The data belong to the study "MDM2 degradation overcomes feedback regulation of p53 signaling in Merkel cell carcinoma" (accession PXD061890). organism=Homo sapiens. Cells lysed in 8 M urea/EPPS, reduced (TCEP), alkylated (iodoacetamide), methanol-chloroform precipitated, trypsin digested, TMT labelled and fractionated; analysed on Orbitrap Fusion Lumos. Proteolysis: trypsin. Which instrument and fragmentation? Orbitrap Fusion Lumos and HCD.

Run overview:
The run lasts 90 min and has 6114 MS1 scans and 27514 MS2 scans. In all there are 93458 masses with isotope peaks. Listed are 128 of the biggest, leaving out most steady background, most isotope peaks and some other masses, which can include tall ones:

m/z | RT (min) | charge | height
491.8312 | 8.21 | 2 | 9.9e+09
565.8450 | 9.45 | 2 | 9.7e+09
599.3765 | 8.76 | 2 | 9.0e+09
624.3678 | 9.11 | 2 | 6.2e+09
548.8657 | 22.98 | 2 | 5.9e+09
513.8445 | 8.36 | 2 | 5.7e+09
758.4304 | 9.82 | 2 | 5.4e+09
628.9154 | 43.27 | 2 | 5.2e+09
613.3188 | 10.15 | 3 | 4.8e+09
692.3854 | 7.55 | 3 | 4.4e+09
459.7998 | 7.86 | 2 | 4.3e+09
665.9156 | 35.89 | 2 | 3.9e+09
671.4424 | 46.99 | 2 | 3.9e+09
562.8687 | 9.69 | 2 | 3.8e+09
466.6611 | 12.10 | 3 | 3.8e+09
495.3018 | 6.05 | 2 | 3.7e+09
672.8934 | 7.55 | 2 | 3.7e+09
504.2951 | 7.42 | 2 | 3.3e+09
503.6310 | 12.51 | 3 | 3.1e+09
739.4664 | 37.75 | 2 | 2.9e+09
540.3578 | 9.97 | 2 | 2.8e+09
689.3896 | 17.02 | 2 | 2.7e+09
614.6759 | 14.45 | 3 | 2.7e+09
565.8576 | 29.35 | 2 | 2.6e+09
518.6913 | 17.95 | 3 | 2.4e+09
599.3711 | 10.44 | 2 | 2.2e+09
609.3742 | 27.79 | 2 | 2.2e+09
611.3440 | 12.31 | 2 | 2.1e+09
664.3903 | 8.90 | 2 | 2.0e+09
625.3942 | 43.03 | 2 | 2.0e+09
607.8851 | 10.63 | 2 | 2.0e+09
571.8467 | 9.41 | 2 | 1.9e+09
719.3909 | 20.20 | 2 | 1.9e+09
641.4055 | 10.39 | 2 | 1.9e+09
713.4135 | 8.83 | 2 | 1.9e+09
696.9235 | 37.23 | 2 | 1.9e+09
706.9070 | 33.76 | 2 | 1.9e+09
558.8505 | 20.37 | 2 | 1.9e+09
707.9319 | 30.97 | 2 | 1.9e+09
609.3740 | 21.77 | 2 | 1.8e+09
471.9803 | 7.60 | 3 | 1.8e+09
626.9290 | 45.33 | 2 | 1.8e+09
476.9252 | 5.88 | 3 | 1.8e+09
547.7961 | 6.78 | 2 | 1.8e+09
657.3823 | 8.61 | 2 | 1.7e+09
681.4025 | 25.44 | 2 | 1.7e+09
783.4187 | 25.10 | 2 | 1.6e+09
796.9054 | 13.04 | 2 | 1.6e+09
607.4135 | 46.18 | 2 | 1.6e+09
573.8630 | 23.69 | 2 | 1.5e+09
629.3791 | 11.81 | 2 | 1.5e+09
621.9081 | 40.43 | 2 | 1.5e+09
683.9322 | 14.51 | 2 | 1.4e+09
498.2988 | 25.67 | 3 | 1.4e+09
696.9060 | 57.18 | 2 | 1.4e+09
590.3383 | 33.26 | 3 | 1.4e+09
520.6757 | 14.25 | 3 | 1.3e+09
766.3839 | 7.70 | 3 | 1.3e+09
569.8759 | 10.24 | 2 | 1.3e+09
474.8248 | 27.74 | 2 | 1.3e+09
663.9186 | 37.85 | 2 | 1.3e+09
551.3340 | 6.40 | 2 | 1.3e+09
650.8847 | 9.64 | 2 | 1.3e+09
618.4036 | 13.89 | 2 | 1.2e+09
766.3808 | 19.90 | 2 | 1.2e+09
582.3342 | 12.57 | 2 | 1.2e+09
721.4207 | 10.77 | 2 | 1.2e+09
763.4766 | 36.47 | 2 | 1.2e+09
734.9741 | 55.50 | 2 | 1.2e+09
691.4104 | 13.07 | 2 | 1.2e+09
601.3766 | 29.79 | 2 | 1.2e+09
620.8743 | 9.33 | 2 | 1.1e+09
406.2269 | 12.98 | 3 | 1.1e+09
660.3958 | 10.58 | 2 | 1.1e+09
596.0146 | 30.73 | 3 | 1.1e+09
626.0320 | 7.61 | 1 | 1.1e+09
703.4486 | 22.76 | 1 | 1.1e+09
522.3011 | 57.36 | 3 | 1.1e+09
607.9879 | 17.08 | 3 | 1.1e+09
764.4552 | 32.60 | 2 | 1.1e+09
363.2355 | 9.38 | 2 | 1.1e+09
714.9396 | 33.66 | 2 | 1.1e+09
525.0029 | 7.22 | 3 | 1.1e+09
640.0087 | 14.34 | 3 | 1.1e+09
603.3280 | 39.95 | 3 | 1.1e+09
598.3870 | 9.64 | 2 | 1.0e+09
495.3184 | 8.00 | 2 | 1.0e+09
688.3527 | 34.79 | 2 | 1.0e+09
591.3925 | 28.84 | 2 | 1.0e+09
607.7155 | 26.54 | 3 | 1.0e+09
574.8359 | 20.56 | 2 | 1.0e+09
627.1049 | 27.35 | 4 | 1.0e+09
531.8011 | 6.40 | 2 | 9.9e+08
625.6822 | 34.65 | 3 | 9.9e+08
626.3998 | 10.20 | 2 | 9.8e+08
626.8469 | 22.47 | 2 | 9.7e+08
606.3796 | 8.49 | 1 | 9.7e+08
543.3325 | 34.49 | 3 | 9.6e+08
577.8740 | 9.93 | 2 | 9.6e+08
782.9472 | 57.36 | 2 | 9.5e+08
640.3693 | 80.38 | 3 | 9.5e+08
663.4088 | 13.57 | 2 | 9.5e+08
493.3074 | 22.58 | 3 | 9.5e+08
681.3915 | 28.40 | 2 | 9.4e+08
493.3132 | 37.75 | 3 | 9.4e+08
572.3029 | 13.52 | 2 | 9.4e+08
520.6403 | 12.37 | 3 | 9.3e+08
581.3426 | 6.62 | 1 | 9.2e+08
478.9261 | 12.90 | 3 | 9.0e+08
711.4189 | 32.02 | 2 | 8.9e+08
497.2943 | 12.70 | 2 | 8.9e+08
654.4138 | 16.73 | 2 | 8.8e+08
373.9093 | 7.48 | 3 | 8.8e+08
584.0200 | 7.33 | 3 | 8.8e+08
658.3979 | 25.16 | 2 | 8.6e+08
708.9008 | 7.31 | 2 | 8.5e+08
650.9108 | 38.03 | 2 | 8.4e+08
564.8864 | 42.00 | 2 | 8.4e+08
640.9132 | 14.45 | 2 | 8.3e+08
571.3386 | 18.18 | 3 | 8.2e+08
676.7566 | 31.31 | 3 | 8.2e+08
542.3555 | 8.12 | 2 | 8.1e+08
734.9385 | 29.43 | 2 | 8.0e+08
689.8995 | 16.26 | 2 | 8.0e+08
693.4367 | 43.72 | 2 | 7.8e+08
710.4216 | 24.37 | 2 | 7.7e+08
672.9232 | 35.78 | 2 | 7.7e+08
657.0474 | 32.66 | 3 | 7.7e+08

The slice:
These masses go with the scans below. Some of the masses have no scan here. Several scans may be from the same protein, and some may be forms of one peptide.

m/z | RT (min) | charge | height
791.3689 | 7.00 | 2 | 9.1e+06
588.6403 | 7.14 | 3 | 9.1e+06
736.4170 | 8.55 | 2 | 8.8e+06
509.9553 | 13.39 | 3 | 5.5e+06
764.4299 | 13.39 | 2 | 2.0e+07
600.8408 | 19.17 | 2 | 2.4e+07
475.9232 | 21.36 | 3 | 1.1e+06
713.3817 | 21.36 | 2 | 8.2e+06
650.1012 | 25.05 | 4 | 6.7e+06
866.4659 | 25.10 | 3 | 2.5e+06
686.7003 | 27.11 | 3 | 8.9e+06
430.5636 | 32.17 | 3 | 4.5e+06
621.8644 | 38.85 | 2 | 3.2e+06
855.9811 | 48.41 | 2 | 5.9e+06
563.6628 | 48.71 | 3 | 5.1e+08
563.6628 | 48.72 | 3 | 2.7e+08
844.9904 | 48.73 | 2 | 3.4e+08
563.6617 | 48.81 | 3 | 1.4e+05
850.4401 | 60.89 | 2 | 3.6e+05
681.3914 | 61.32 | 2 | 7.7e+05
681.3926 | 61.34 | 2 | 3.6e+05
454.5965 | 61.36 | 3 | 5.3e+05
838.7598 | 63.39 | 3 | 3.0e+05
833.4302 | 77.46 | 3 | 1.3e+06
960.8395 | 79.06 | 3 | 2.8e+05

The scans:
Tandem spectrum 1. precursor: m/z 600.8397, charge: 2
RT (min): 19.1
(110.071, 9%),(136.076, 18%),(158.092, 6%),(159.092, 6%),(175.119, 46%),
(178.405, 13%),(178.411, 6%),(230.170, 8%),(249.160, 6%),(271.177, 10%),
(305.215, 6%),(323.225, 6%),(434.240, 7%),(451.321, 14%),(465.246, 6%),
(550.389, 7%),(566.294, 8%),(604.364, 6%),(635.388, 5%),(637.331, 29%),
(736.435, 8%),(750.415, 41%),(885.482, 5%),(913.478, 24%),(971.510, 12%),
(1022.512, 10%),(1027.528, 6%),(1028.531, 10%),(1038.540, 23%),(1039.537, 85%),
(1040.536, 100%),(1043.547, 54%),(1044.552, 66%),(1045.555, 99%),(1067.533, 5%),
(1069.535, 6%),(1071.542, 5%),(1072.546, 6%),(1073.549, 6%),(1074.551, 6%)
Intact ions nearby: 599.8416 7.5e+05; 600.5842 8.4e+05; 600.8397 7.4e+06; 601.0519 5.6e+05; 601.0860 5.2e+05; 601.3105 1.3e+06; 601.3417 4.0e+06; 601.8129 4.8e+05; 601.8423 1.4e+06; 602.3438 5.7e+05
What each peak is: 136.076: imm. Y | 158.092: y1-NH3 | 175.119: y1 | 271.177: y2-NH3 | 305.215: intact tag | 434.240: y3-NH3 | 465.246: b1 | 566.294: b2 | 635.388: y5 | 637.331: b3 | 736.435: y6 | 750.415: b4 | 885.482: a5 | 913.478: b5
Putative IDs: {"(+304.21)-C(+57.02)TALYLR": 0.99}
Protein: Glycerol-3-phosphate phosphatase (PGP, A6NDG6)

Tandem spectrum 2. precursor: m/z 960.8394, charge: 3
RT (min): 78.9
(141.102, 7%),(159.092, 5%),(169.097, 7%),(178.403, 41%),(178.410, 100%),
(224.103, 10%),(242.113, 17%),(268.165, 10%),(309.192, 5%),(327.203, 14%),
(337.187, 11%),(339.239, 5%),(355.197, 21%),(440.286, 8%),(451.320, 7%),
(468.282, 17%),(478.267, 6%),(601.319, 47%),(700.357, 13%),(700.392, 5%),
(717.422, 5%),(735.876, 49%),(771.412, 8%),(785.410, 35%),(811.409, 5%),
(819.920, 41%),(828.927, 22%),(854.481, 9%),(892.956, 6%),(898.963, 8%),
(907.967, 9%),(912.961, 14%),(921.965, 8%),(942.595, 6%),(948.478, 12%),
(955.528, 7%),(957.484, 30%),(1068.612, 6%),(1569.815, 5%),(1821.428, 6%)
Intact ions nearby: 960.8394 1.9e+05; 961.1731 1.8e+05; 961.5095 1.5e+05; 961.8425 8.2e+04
What each peak is: 141.102: internal AP-CO | 159.092: imm. W | 169.097: internal AP | 224.103: internal PGS-H2O | 242.113: internal PGS | 268.165: internal PAV | 355.197: internal PGSL | 468.282: internal PGSLI | 478.267: b6^2+ | 601.319: y6 | 700.357: b10^2+ | 700.392: y7 | 717.422: b4 | 735.876: b11^2+ | 785.410: b12^2+ | 819.920: b13-H2O^2+ | 828.927: b13^2+ | 854.481: b5 | 912.961: b14-H2O^2+ | 921.965: b14^2+ | 948.478: b15-H2O^2+ | 955.528: b6 | 957.484: b15^2+ | 1068.612: b7 | 1569.815: b12
Putative IDs: {"(+304.21)-INNAHTIGC(+57.02)NAVSWAPAVVPGSLID": 0.99}
Protein: Protein SEC13 homolog (SEC13, P55735)

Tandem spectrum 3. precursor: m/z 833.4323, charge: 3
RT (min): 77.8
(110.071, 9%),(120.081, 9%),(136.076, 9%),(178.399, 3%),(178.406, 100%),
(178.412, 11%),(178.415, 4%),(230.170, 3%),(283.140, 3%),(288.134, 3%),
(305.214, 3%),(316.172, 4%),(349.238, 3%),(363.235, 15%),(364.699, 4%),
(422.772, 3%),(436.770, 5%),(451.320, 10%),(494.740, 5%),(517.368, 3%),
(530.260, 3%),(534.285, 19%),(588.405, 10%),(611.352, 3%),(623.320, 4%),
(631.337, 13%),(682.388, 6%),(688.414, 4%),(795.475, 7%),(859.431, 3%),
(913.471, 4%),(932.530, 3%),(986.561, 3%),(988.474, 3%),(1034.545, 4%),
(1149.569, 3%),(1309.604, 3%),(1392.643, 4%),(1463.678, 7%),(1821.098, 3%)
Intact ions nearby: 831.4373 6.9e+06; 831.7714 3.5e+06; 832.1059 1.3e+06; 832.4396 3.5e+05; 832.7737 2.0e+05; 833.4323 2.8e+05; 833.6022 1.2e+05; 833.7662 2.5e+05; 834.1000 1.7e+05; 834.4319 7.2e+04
What each peak is: 110.071: imm. H | 120.081: imm. F | 305.214: intact tag | 363.235: b4^2+ | 436.770: b5^2+ | 517.368: b2 | 588.405: b3 | 688.414: y6 | 1034.545: y9 | 1149.569: y10 | 1309.604: y11 | 1392.643: y12-CH4SO | 1463.678: y13-CH4SO
Putative IDs: {"(+304.21)-VLAHFVAM(+15.99)C(+57.02)DTNMPFVGLR": 0.90}
Protein: Mediator of RNA polymerase II transcription subunit 14 (MED14, O60244)

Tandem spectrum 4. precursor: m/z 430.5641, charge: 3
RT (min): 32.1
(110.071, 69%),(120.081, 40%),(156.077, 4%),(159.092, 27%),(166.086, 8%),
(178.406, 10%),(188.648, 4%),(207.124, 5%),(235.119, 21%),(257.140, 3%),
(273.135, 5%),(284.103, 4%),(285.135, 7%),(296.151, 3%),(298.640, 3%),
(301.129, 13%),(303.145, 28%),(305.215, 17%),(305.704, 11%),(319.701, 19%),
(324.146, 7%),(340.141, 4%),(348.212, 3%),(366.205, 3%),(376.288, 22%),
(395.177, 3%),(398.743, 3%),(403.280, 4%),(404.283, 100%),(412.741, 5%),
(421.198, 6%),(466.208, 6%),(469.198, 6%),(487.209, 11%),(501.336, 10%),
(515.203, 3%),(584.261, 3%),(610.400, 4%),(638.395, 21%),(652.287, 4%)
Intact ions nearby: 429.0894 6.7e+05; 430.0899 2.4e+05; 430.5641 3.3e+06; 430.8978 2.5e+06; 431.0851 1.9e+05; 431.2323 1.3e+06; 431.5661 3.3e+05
What each peak is: 110.071: imm. H | 120.081: imm. F | 159.092: imm. W | 166.086: y1 | 207.124: internal PH-CO | 235.119: internal PH | 273.135: internal YH-CO | 285.135: y2-H2O | 296.151: internal HW-CO | 301.129: internal YH | 303.145: y2 | 305.215: intact tag | 319.701: b3^2+ | 324.146: internal HW | 376.288: a1 | 395.177: y5^2+ | 404.283: b1 | 412.741: b4^2+ | 421.198: internal PHW | 466.208: y3 | 487.209: internal HWY | 501.336: b2 | 584.261: internal PHWY | 610.400: a3 | 638.395: b3 | 652.287: y4
Putative IDs: {"(+304.21)-VPHWYHF": 0.99}
Protein: Poly [ADP-ribose] polymerase 1 (PARP1, P09874)

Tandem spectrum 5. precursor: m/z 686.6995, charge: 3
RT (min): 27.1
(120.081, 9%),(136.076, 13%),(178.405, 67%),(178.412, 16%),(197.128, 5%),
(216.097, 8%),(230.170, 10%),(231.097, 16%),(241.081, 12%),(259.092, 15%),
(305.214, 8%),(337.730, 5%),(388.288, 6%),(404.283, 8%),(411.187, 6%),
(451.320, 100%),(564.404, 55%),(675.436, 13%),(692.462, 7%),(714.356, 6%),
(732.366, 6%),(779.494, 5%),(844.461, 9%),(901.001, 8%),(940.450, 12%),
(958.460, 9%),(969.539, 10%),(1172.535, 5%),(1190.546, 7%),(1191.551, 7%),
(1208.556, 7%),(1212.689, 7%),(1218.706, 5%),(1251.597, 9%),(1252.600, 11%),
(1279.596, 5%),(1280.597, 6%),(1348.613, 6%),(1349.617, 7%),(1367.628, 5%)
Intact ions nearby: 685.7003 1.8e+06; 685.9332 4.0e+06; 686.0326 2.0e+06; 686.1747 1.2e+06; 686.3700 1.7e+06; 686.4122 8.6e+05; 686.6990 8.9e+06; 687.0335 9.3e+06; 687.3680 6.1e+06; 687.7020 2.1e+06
What each peak is: 120.081: imm. F | 136.076: imm. Y | 216.097: internal SQ | 231.097: a2 | 241.081: b2-H2O | 259.092: b2 | 305.214: intact tag | 411.187: b4-H2O | 451.320: y1 | 564.404: y2 | 675.436: y3-NH3 | 692.462: y3 | 714.356: b6-H2O | 732.366: b6 | 779.494: y4 | 940.450: b8-H2O | 958.460: b8 | 1190.546: b10-H2O | 1191.551: b10-H2O M+1 | 1208.556: b10 | 1251.597: a11 | 1252.600: a11 M+1 | 1279.596: b11 | 1280.597: b11 M+1 | 1348.613: b12-H2O | 1349.617: b12-H2O M+1
Putative IDs: {"EELGFRPEYSASQLK(+304.21)": 0.99}
Protein: Poly [ADP-ribose] polymerase 1 (PARP1, P09874)

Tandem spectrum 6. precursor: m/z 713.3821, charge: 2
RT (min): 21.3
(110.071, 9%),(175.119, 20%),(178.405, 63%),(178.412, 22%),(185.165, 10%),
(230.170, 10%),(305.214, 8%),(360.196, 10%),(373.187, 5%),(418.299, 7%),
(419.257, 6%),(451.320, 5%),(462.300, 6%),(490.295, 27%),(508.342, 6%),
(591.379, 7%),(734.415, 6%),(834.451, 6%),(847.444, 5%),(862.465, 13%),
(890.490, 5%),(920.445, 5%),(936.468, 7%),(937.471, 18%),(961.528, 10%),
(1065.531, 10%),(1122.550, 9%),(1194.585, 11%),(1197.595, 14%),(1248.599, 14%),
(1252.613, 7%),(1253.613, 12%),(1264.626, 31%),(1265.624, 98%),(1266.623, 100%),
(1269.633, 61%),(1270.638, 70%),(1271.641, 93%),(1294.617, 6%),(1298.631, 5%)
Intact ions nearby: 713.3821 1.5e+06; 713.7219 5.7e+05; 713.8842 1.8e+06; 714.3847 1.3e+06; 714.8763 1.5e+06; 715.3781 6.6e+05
What each peak is: 175.119: y1 | 305.214: intact tag | 360.196: y3 | 419.257: b2 | 462.300: a3 | 490.295: b3 | 734.415: b5 | 936.468: y8
Putative IDs: {"(+304.21)-GGAPFQFGGQR": 0.90}
Protein: Death-inducer obliterator 1 (DIDO1, Q9BTC0)

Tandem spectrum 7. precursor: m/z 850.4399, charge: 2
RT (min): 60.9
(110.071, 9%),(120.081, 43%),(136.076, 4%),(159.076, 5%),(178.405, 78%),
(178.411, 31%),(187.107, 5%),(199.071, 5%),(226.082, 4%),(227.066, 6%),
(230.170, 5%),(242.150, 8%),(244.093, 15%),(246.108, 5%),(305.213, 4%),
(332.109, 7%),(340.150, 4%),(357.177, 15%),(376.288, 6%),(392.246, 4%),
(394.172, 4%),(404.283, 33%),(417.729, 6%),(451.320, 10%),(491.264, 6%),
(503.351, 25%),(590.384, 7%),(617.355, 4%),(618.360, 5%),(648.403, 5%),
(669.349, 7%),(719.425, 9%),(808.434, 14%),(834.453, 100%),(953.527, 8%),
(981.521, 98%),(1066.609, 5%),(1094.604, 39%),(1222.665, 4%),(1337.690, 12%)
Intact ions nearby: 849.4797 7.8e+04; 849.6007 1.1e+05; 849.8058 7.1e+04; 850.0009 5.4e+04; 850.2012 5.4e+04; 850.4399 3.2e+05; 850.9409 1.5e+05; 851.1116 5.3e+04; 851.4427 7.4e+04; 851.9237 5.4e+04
What each peak is: 120.081: imm. F | 159.076: y2-H2O | 187.107: internal VS | 242.150: internal LQ | 244.093: internal QD | 246.108: y3-H2O | 305.213: intact tag | 332.109: internal SED | 357.177: internal LQD | 376.288: a1 | 404.283: b1 | 503.351: b2 | 590.384: b3 | 719.425: b4 | 834.453: b5 | 953.527: a6 | 981.521: b6 | 1066.609: a7 | 1094.604: b7 | 1222.665: b8 | 1337.690: b9
Putative IDs: {"(+304.21)-VVSEDFLQDVSAS": 0.99}
Protein: Poly [ADP-ribose] polymerase 1 (PARP1, P09874)

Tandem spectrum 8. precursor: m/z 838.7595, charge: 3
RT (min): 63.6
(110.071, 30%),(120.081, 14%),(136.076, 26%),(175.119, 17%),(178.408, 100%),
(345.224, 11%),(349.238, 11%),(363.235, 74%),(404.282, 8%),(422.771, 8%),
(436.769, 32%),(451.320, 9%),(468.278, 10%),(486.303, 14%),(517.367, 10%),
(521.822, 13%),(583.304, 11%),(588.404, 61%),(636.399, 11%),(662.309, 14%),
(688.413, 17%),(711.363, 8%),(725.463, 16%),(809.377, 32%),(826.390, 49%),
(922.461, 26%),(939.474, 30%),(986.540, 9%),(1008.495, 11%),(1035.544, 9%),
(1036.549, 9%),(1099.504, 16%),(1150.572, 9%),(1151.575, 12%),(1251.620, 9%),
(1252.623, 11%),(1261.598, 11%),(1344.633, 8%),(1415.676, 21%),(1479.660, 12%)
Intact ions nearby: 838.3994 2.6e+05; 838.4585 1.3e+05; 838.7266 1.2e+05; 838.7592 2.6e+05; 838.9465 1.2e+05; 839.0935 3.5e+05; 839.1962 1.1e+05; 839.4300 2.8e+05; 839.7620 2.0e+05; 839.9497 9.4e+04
Against scan 3, this peptide measures about 15.98 Da heavier. Shared peaks include scan 3's b2, b3, b4^2+, b5^2+ and y6.
What each peak is: 110.071: imm. H | 120.081: imm. F | 175.119: y1 | 345.224: y3 | 363.235: b4^2+ | 404.282: b1 | 436.769: b5^2+ | 486.303: b6^2+ | 517.367: b2 | 521.822: b7^2+ | 588.404: b3 | 688.413: y6 | 725.463: b4 | 986.540: y9-CH4SO | 1261.598: y11-CH4SO
Putative IDs: {"(+304.21)-VLAHFVAM(+15.99)C(+57.02)DTNM(+15.99)PFVGLR": 0.99}
Protein: Mediator of RNA polymerase II transcription subunit 14 (MED14, O60244)

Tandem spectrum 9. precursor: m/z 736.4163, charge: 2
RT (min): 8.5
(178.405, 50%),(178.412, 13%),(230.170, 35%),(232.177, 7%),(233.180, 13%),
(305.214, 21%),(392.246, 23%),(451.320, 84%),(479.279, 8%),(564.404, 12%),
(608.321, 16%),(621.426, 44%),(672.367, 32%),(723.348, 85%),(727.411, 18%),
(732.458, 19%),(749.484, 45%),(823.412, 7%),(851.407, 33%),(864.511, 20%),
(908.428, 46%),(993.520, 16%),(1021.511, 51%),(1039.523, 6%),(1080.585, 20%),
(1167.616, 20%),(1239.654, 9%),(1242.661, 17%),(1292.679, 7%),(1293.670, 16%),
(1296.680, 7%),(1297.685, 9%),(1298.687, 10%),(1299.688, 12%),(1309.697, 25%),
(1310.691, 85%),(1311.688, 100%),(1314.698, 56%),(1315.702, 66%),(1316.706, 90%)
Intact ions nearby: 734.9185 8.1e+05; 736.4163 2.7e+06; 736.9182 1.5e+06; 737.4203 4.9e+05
What each peak is: 305.214: intact tag | 392.246: b1 | 451.320: y1 | 479.279: b2 | 564.404: y2 | 608.321: b3 | 621.426: y3 | 723.348: b4 | 727.411: p-H2O^2+ | 732.458: y4-NH3 | 749.484: y4 | 823.412: a5 | 851.407: b5 | 864.511: y5 | 908.428: b6 | 993.520: a7 | 1021.511: b7 | 1080.585: y7
Putative IDs: {"(+304.21)-SSEDQGIK(+304.21)": 0.99}
Protein: Death-inducer obliterator 1 (DIDO1, Q9BTC0)

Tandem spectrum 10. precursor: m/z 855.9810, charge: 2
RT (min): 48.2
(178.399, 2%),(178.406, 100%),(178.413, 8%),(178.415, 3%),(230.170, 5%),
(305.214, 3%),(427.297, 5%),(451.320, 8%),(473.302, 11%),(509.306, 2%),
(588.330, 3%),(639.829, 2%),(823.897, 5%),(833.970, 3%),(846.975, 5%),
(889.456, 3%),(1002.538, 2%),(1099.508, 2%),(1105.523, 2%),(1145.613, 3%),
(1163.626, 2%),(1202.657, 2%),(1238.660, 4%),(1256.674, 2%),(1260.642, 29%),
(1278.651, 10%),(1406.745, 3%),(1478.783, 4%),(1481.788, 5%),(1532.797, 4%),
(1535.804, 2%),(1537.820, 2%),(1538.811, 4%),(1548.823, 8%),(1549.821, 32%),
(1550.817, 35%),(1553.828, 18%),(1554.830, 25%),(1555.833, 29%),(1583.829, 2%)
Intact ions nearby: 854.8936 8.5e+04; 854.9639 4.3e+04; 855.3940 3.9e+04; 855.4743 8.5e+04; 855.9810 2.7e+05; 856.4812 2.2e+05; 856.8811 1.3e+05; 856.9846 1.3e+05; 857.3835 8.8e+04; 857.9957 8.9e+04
What each peak is: 305.214: intact tag | 451.320: y1 | 509.306: b2 | 588.330: y2 | 846.975: p-H2O^2+ | 889.456: y5 | 1002.538: y6 | 1202.657: y8 | 1260.642: b9
Putative IDs: {"(+304.21)-GFSLLATEDK(+304.21) and a sodium ion in place of a proton (+21.982 Da), position not fixed by the fragments": 0.40, "something else": 0.60}
Protein: Poly [ADP-ribose] polymerase 1 (PARP1, P09874), if the peptide is right

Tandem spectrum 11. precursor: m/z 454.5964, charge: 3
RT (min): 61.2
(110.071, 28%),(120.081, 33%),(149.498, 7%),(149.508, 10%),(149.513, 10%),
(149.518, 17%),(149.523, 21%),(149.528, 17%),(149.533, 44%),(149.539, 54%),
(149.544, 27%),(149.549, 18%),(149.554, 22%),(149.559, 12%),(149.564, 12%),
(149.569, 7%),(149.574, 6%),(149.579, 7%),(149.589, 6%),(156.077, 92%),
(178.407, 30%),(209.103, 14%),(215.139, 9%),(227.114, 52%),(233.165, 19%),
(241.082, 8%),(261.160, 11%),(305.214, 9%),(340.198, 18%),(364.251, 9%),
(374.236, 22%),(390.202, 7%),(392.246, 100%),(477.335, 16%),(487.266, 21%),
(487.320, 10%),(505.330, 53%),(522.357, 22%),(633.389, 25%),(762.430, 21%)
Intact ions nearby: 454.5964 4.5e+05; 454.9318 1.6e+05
What each peak is: 110.071: imm. H | 120.081: imm. F | 156.077: y1 | 209.103: y2-H2O | 227.114: y2 | 233.165: internal LF-CO | 261.160: internal LF | 305.214: intact tag | 340.198: y3 | 364.251: a1 | 390.202: internal ELF | 392.246: b1 | 477.335: a2 | 487.266: y4 | 487.320: b2-H2O | 505.330: b2 | 633.389: b3 | 762.430: b4
Putative IDs: {"(+304.21)-SLQELFLAH": 0.99}
Protein: Poly [ADP-ribose] polymerase 1 (PARP1, P09874)

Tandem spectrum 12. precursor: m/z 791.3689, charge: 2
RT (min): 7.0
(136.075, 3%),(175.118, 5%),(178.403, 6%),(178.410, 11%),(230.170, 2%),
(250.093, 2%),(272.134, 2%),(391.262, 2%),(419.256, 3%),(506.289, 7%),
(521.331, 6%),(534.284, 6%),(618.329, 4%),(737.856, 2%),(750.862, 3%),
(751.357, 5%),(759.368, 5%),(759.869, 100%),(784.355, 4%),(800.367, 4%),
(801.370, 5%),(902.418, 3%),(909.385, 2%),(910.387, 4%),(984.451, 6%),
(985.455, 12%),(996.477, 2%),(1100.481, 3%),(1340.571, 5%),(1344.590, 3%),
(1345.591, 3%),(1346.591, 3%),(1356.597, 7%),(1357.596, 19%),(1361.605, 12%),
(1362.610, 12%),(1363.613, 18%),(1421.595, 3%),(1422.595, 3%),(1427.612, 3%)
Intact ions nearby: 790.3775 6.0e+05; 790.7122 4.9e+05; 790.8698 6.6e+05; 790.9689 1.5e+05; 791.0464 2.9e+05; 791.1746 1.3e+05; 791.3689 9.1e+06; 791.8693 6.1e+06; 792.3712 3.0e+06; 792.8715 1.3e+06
What each peak is: 136.075: imm. Y | 175.118: y1 | 272.134: y2-NH3 | 391.262: a1 | 419.256: b1 | 506.289: a2 | 534.284: b2 | 759.368: p-CH4SO^2+ | 800.367: y6 | 984.451: y8-CH4SO
Putative IDs: {"(+304.21)-NDM(+15.99)TYNYANR": 0.90}
Protein: AT-rich interactive domain-containing protein 1A (ARID1A, O14497)

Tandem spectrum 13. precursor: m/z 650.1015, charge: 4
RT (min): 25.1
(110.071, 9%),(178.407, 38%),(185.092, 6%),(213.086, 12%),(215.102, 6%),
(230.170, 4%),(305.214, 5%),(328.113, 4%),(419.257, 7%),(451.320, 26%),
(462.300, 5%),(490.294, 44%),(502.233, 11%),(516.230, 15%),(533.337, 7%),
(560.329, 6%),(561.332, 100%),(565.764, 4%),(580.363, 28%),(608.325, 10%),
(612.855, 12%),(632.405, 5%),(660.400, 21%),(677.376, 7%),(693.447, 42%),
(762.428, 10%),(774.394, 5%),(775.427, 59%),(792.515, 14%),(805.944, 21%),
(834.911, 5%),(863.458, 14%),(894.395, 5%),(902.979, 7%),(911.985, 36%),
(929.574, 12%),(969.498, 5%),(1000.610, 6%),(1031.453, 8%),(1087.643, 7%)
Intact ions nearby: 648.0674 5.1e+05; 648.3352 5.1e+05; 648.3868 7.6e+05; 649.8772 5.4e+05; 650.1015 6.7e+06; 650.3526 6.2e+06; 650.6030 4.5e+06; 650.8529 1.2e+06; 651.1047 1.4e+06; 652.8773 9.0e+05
What each peak is: 110.071: imm. H | 185.092: internal DP-CO | 213.086: internal DP | 215.102: internal VD | 305.214: intact tag | 328.113: internal DPD | 419.257: b2 | 451.320: y1 | 462.300: a3 | 490.294: b3 | 533.337: a4 | 561.332: b4 | 580.363: y2 | 608.325: y14^3+ | 612.855: y8^2+ | 632.405: a5 | 660.400: b5 | 677.376: y9^2+ | 693.447: y3 | 762.428: y11^2+ | 775.427: b6 | 792.515: y4 | 805.944: y12^2+ | 834.911: b15^2+ | 863.458: y13^2+ | 902.979: y14-H2O^2+ | 911.985: y14^2+ | 929.574: y5 | 969.498: y15^2+ | 1000.610: y6 | 1087.643: y7
Putative IDs: {"(+304.21)-GGAAVDPDSGLEHSAHVLEK(+304.21)": 0.99}
Protein: Poly [ADP-ribose] polymerase 1 (PARP1, P09874)

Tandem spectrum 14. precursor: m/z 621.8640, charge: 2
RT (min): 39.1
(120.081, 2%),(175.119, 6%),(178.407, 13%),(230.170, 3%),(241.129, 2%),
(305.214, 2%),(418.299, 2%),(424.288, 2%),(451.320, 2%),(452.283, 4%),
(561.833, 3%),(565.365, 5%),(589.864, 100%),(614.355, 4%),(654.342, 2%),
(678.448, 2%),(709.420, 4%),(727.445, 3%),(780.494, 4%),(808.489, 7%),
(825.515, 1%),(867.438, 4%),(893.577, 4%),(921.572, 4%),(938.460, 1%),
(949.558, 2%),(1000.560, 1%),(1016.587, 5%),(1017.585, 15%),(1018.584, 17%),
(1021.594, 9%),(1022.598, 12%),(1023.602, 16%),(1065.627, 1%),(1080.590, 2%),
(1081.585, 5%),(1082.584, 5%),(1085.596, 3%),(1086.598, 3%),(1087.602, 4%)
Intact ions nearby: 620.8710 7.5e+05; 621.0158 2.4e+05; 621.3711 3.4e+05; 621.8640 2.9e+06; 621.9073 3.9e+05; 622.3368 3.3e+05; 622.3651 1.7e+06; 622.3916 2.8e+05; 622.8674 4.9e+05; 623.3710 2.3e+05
What each peak is: 120.081: imm. F | 175.119: y1 | 305.214: intact tag | 424.288: a1 | 452.283: b1 | 565.365: b2 | 589.864: p-CH4SO^2+ | 709.420: b4 | 727.445: y7-CH4SO | 780.494: a5 | 808.489: b5 | 893.577: a6 | 921.572: b6
Putative IDs: {"(+304.21)-FLGSVIM(+15.99)R": 0.90}
Protein: Mediator of RNA polymerase II transcription subunit 14 (MED14, O60244)

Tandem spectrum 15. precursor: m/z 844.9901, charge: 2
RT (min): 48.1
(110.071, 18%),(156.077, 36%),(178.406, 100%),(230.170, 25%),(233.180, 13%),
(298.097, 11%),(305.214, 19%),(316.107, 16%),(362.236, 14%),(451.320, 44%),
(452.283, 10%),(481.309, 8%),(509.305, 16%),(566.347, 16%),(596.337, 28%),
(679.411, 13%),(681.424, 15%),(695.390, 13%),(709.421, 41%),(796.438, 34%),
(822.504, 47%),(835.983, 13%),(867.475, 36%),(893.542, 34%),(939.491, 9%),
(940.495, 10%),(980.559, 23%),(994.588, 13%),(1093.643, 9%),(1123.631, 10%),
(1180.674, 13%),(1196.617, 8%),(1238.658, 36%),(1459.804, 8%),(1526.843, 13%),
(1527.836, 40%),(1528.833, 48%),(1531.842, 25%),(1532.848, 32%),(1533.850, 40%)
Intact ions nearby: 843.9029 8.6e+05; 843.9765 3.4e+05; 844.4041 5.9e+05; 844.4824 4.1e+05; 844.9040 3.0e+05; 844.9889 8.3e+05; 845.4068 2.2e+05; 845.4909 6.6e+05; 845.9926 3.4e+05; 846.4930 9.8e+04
What each peak is: 305.214: intact tag | 362.236: b1 | 451.320: y1 | 481.309: a2 | 509.305: b2 | 566.347: y2 | 596.337: b3 | 681.424: a4 | 695.390: y3 | 709.421: b4 | 796.438: y4 | 822.504: b5 | 835.983: p-H2O^2+ | 867.475: y5 | 893.542: b6 | 980.559: y6 | 994.588: b7 | 1093.643: y7 | 1123.631: b8 | 1180.674: y8 | 1238.658: b9
Putative IDs: {"(+304.21)-GFSLLATEDK(+304.21)": 0.99}
Protein: Poly [ADP-ribose] polymerase 1 (PARP1, P09874)

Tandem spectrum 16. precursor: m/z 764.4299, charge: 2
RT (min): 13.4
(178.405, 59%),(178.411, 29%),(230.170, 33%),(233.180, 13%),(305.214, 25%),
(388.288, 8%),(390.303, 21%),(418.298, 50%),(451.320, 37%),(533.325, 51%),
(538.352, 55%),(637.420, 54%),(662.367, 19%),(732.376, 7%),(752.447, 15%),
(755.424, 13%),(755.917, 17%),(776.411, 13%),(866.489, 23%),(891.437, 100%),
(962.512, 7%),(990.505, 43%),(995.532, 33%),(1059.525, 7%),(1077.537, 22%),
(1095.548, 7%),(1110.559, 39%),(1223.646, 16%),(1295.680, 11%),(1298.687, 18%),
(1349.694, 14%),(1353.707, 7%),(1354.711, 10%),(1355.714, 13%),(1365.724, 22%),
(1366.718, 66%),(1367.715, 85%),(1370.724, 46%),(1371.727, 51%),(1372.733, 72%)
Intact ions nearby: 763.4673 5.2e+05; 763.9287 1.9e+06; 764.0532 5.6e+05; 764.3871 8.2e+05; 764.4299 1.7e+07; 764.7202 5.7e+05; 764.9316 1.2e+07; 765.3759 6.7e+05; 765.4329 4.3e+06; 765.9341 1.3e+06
What each peak is: 305.214: intact tag | 390.303: a1 | 418.298: b1 | 451.320: y1 | 533.325: b2 | 538.352: y2 | 637.420: y3 | 662.367: b3 | 752.447: y4 | 755.424: p-H2O^2+ | 755.917: p-NH3^2+ | 776.411: b4 | 866.489: y5 | 891.437: b5 | 962.512: a6 | 990.505: b6 | 995.532: y6 | 1059.525: b7-H2O | 1077.537: b7 | 1110.559: y7
Putative IDs: {"(+304.21)-IDENDVSK(+304.21)": 0.99}
Protein: Mediator of RNA polymerase II transcription subunit 14 (MED14, O60244)

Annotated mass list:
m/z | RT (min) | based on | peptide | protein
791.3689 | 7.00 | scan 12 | (+304.21)-NDM(+15.99)TYNYANR | ARID1A
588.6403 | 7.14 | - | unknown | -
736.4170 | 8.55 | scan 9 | (+304.21)-SSEDQGIK(+304.21) | DIDO1
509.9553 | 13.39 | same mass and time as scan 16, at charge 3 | (+304.21)-IDENDVSK(+304.21) | MED14
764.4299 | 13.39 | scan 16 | (+304.21)-IDENDVSK(+304.21) | MED14
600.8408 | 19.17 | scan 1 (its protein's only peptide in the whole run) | (+304.21)-C(+57.02)TALYLR | PGP (rests on one peptide)
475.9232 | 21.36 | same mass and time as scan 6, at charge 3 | (+304.21)-GGAPFQFGGQR | DIDO1
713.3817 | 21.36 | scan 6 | (+304.21)-GGAPFQFGGQR | DIDO1
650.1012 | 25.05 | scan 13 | (+304.21)-GGAAVDPDSGLEHSAHVLEK(+304.21) | PARP1
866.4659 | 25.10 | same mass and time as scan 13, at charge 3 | (+304.21)-GGAAVDPDSGLEHSAHVLEK(+304.21) | PARP1
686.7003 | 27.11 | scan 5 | EELGFRPEYSASQLK(+304.21) | PARP1
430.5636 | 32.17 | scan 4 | (+304.21)-VPHWYHF | PARP1
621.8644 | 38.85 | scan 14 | (+304.21)-FLGSVIM(+15.99)R | MED14
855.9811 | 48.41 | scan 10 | (+304.21)-GFSLLATEDK(+304.21), carrying a sodium ion in place of a proton (+21.982 Da) at an undetermined site (only a guess) | PARP1, if the peptide is right
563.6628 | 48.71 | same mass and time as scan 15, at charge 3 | (+304.21)-GFSLLATEDK(+304.21) | PARP1
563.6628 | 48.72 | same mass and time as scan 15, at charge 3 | (+304.21)-GFSLLATEDK(+304.21) | PARP1
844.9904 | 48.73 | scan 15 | (+304.21)-GFSLLATEDK(+304.21) | PARP1
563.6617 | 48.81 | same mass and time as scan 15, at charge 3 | (+304.21)-GFSLLATEDK(+304.21) | PARP1
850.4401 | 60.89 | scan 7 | (+304.21)-VVSEDFLQDVSAS | PARP1
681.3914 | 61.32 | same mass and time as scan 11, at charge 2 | (+304.21)-SLQELFLAH | PARP1
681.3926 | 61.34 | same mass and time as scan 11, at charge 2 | (+304.21)-SLQELFLAH | PARP1
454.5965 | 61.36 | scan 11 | (+304.21)-SLQELFLAH | PARP1
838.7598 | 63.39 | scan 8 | (+304.21)-VLAHFVAM(+15.99)C(+57.02)DTNM(+15.99)PFVGLR | MED14
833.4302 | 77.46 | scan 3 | (+304.21)-VLAHFVAM(+15.99)C(+57.02)DTNMPFVGLR | MED14
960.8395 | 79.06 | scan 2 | (+304.21)-INNAHTIGC(+57.02)NAVSWAPAVVPGSLID | SEC13

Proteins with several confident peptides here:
- Scans 3, 8, 14 and 16: 3 peptides of Mediator of RNA polymerase II transcription subunit 14 (MED14, O60244). These scans cover residues 361-368, 640-658 and 1210-1217 of its 1454 residues.
- Scans 4, 5, 7, 11, 13 and 15: 6 peptides of Poly [ADP-ribose] polymerase 1 (PARP1, P09874). These scans cover residues 48-54, 168-192, 453-465, 468-476 and 529-548 of its 1014 residues. Scan 10 may belong here too.
- Scans 6 and 9: 2 peptides of Death-inducer obliterator 1 (DIDO1, Q9BTC0). These scans cover residues 360-367 and 1883-1893 of its 2240 residues.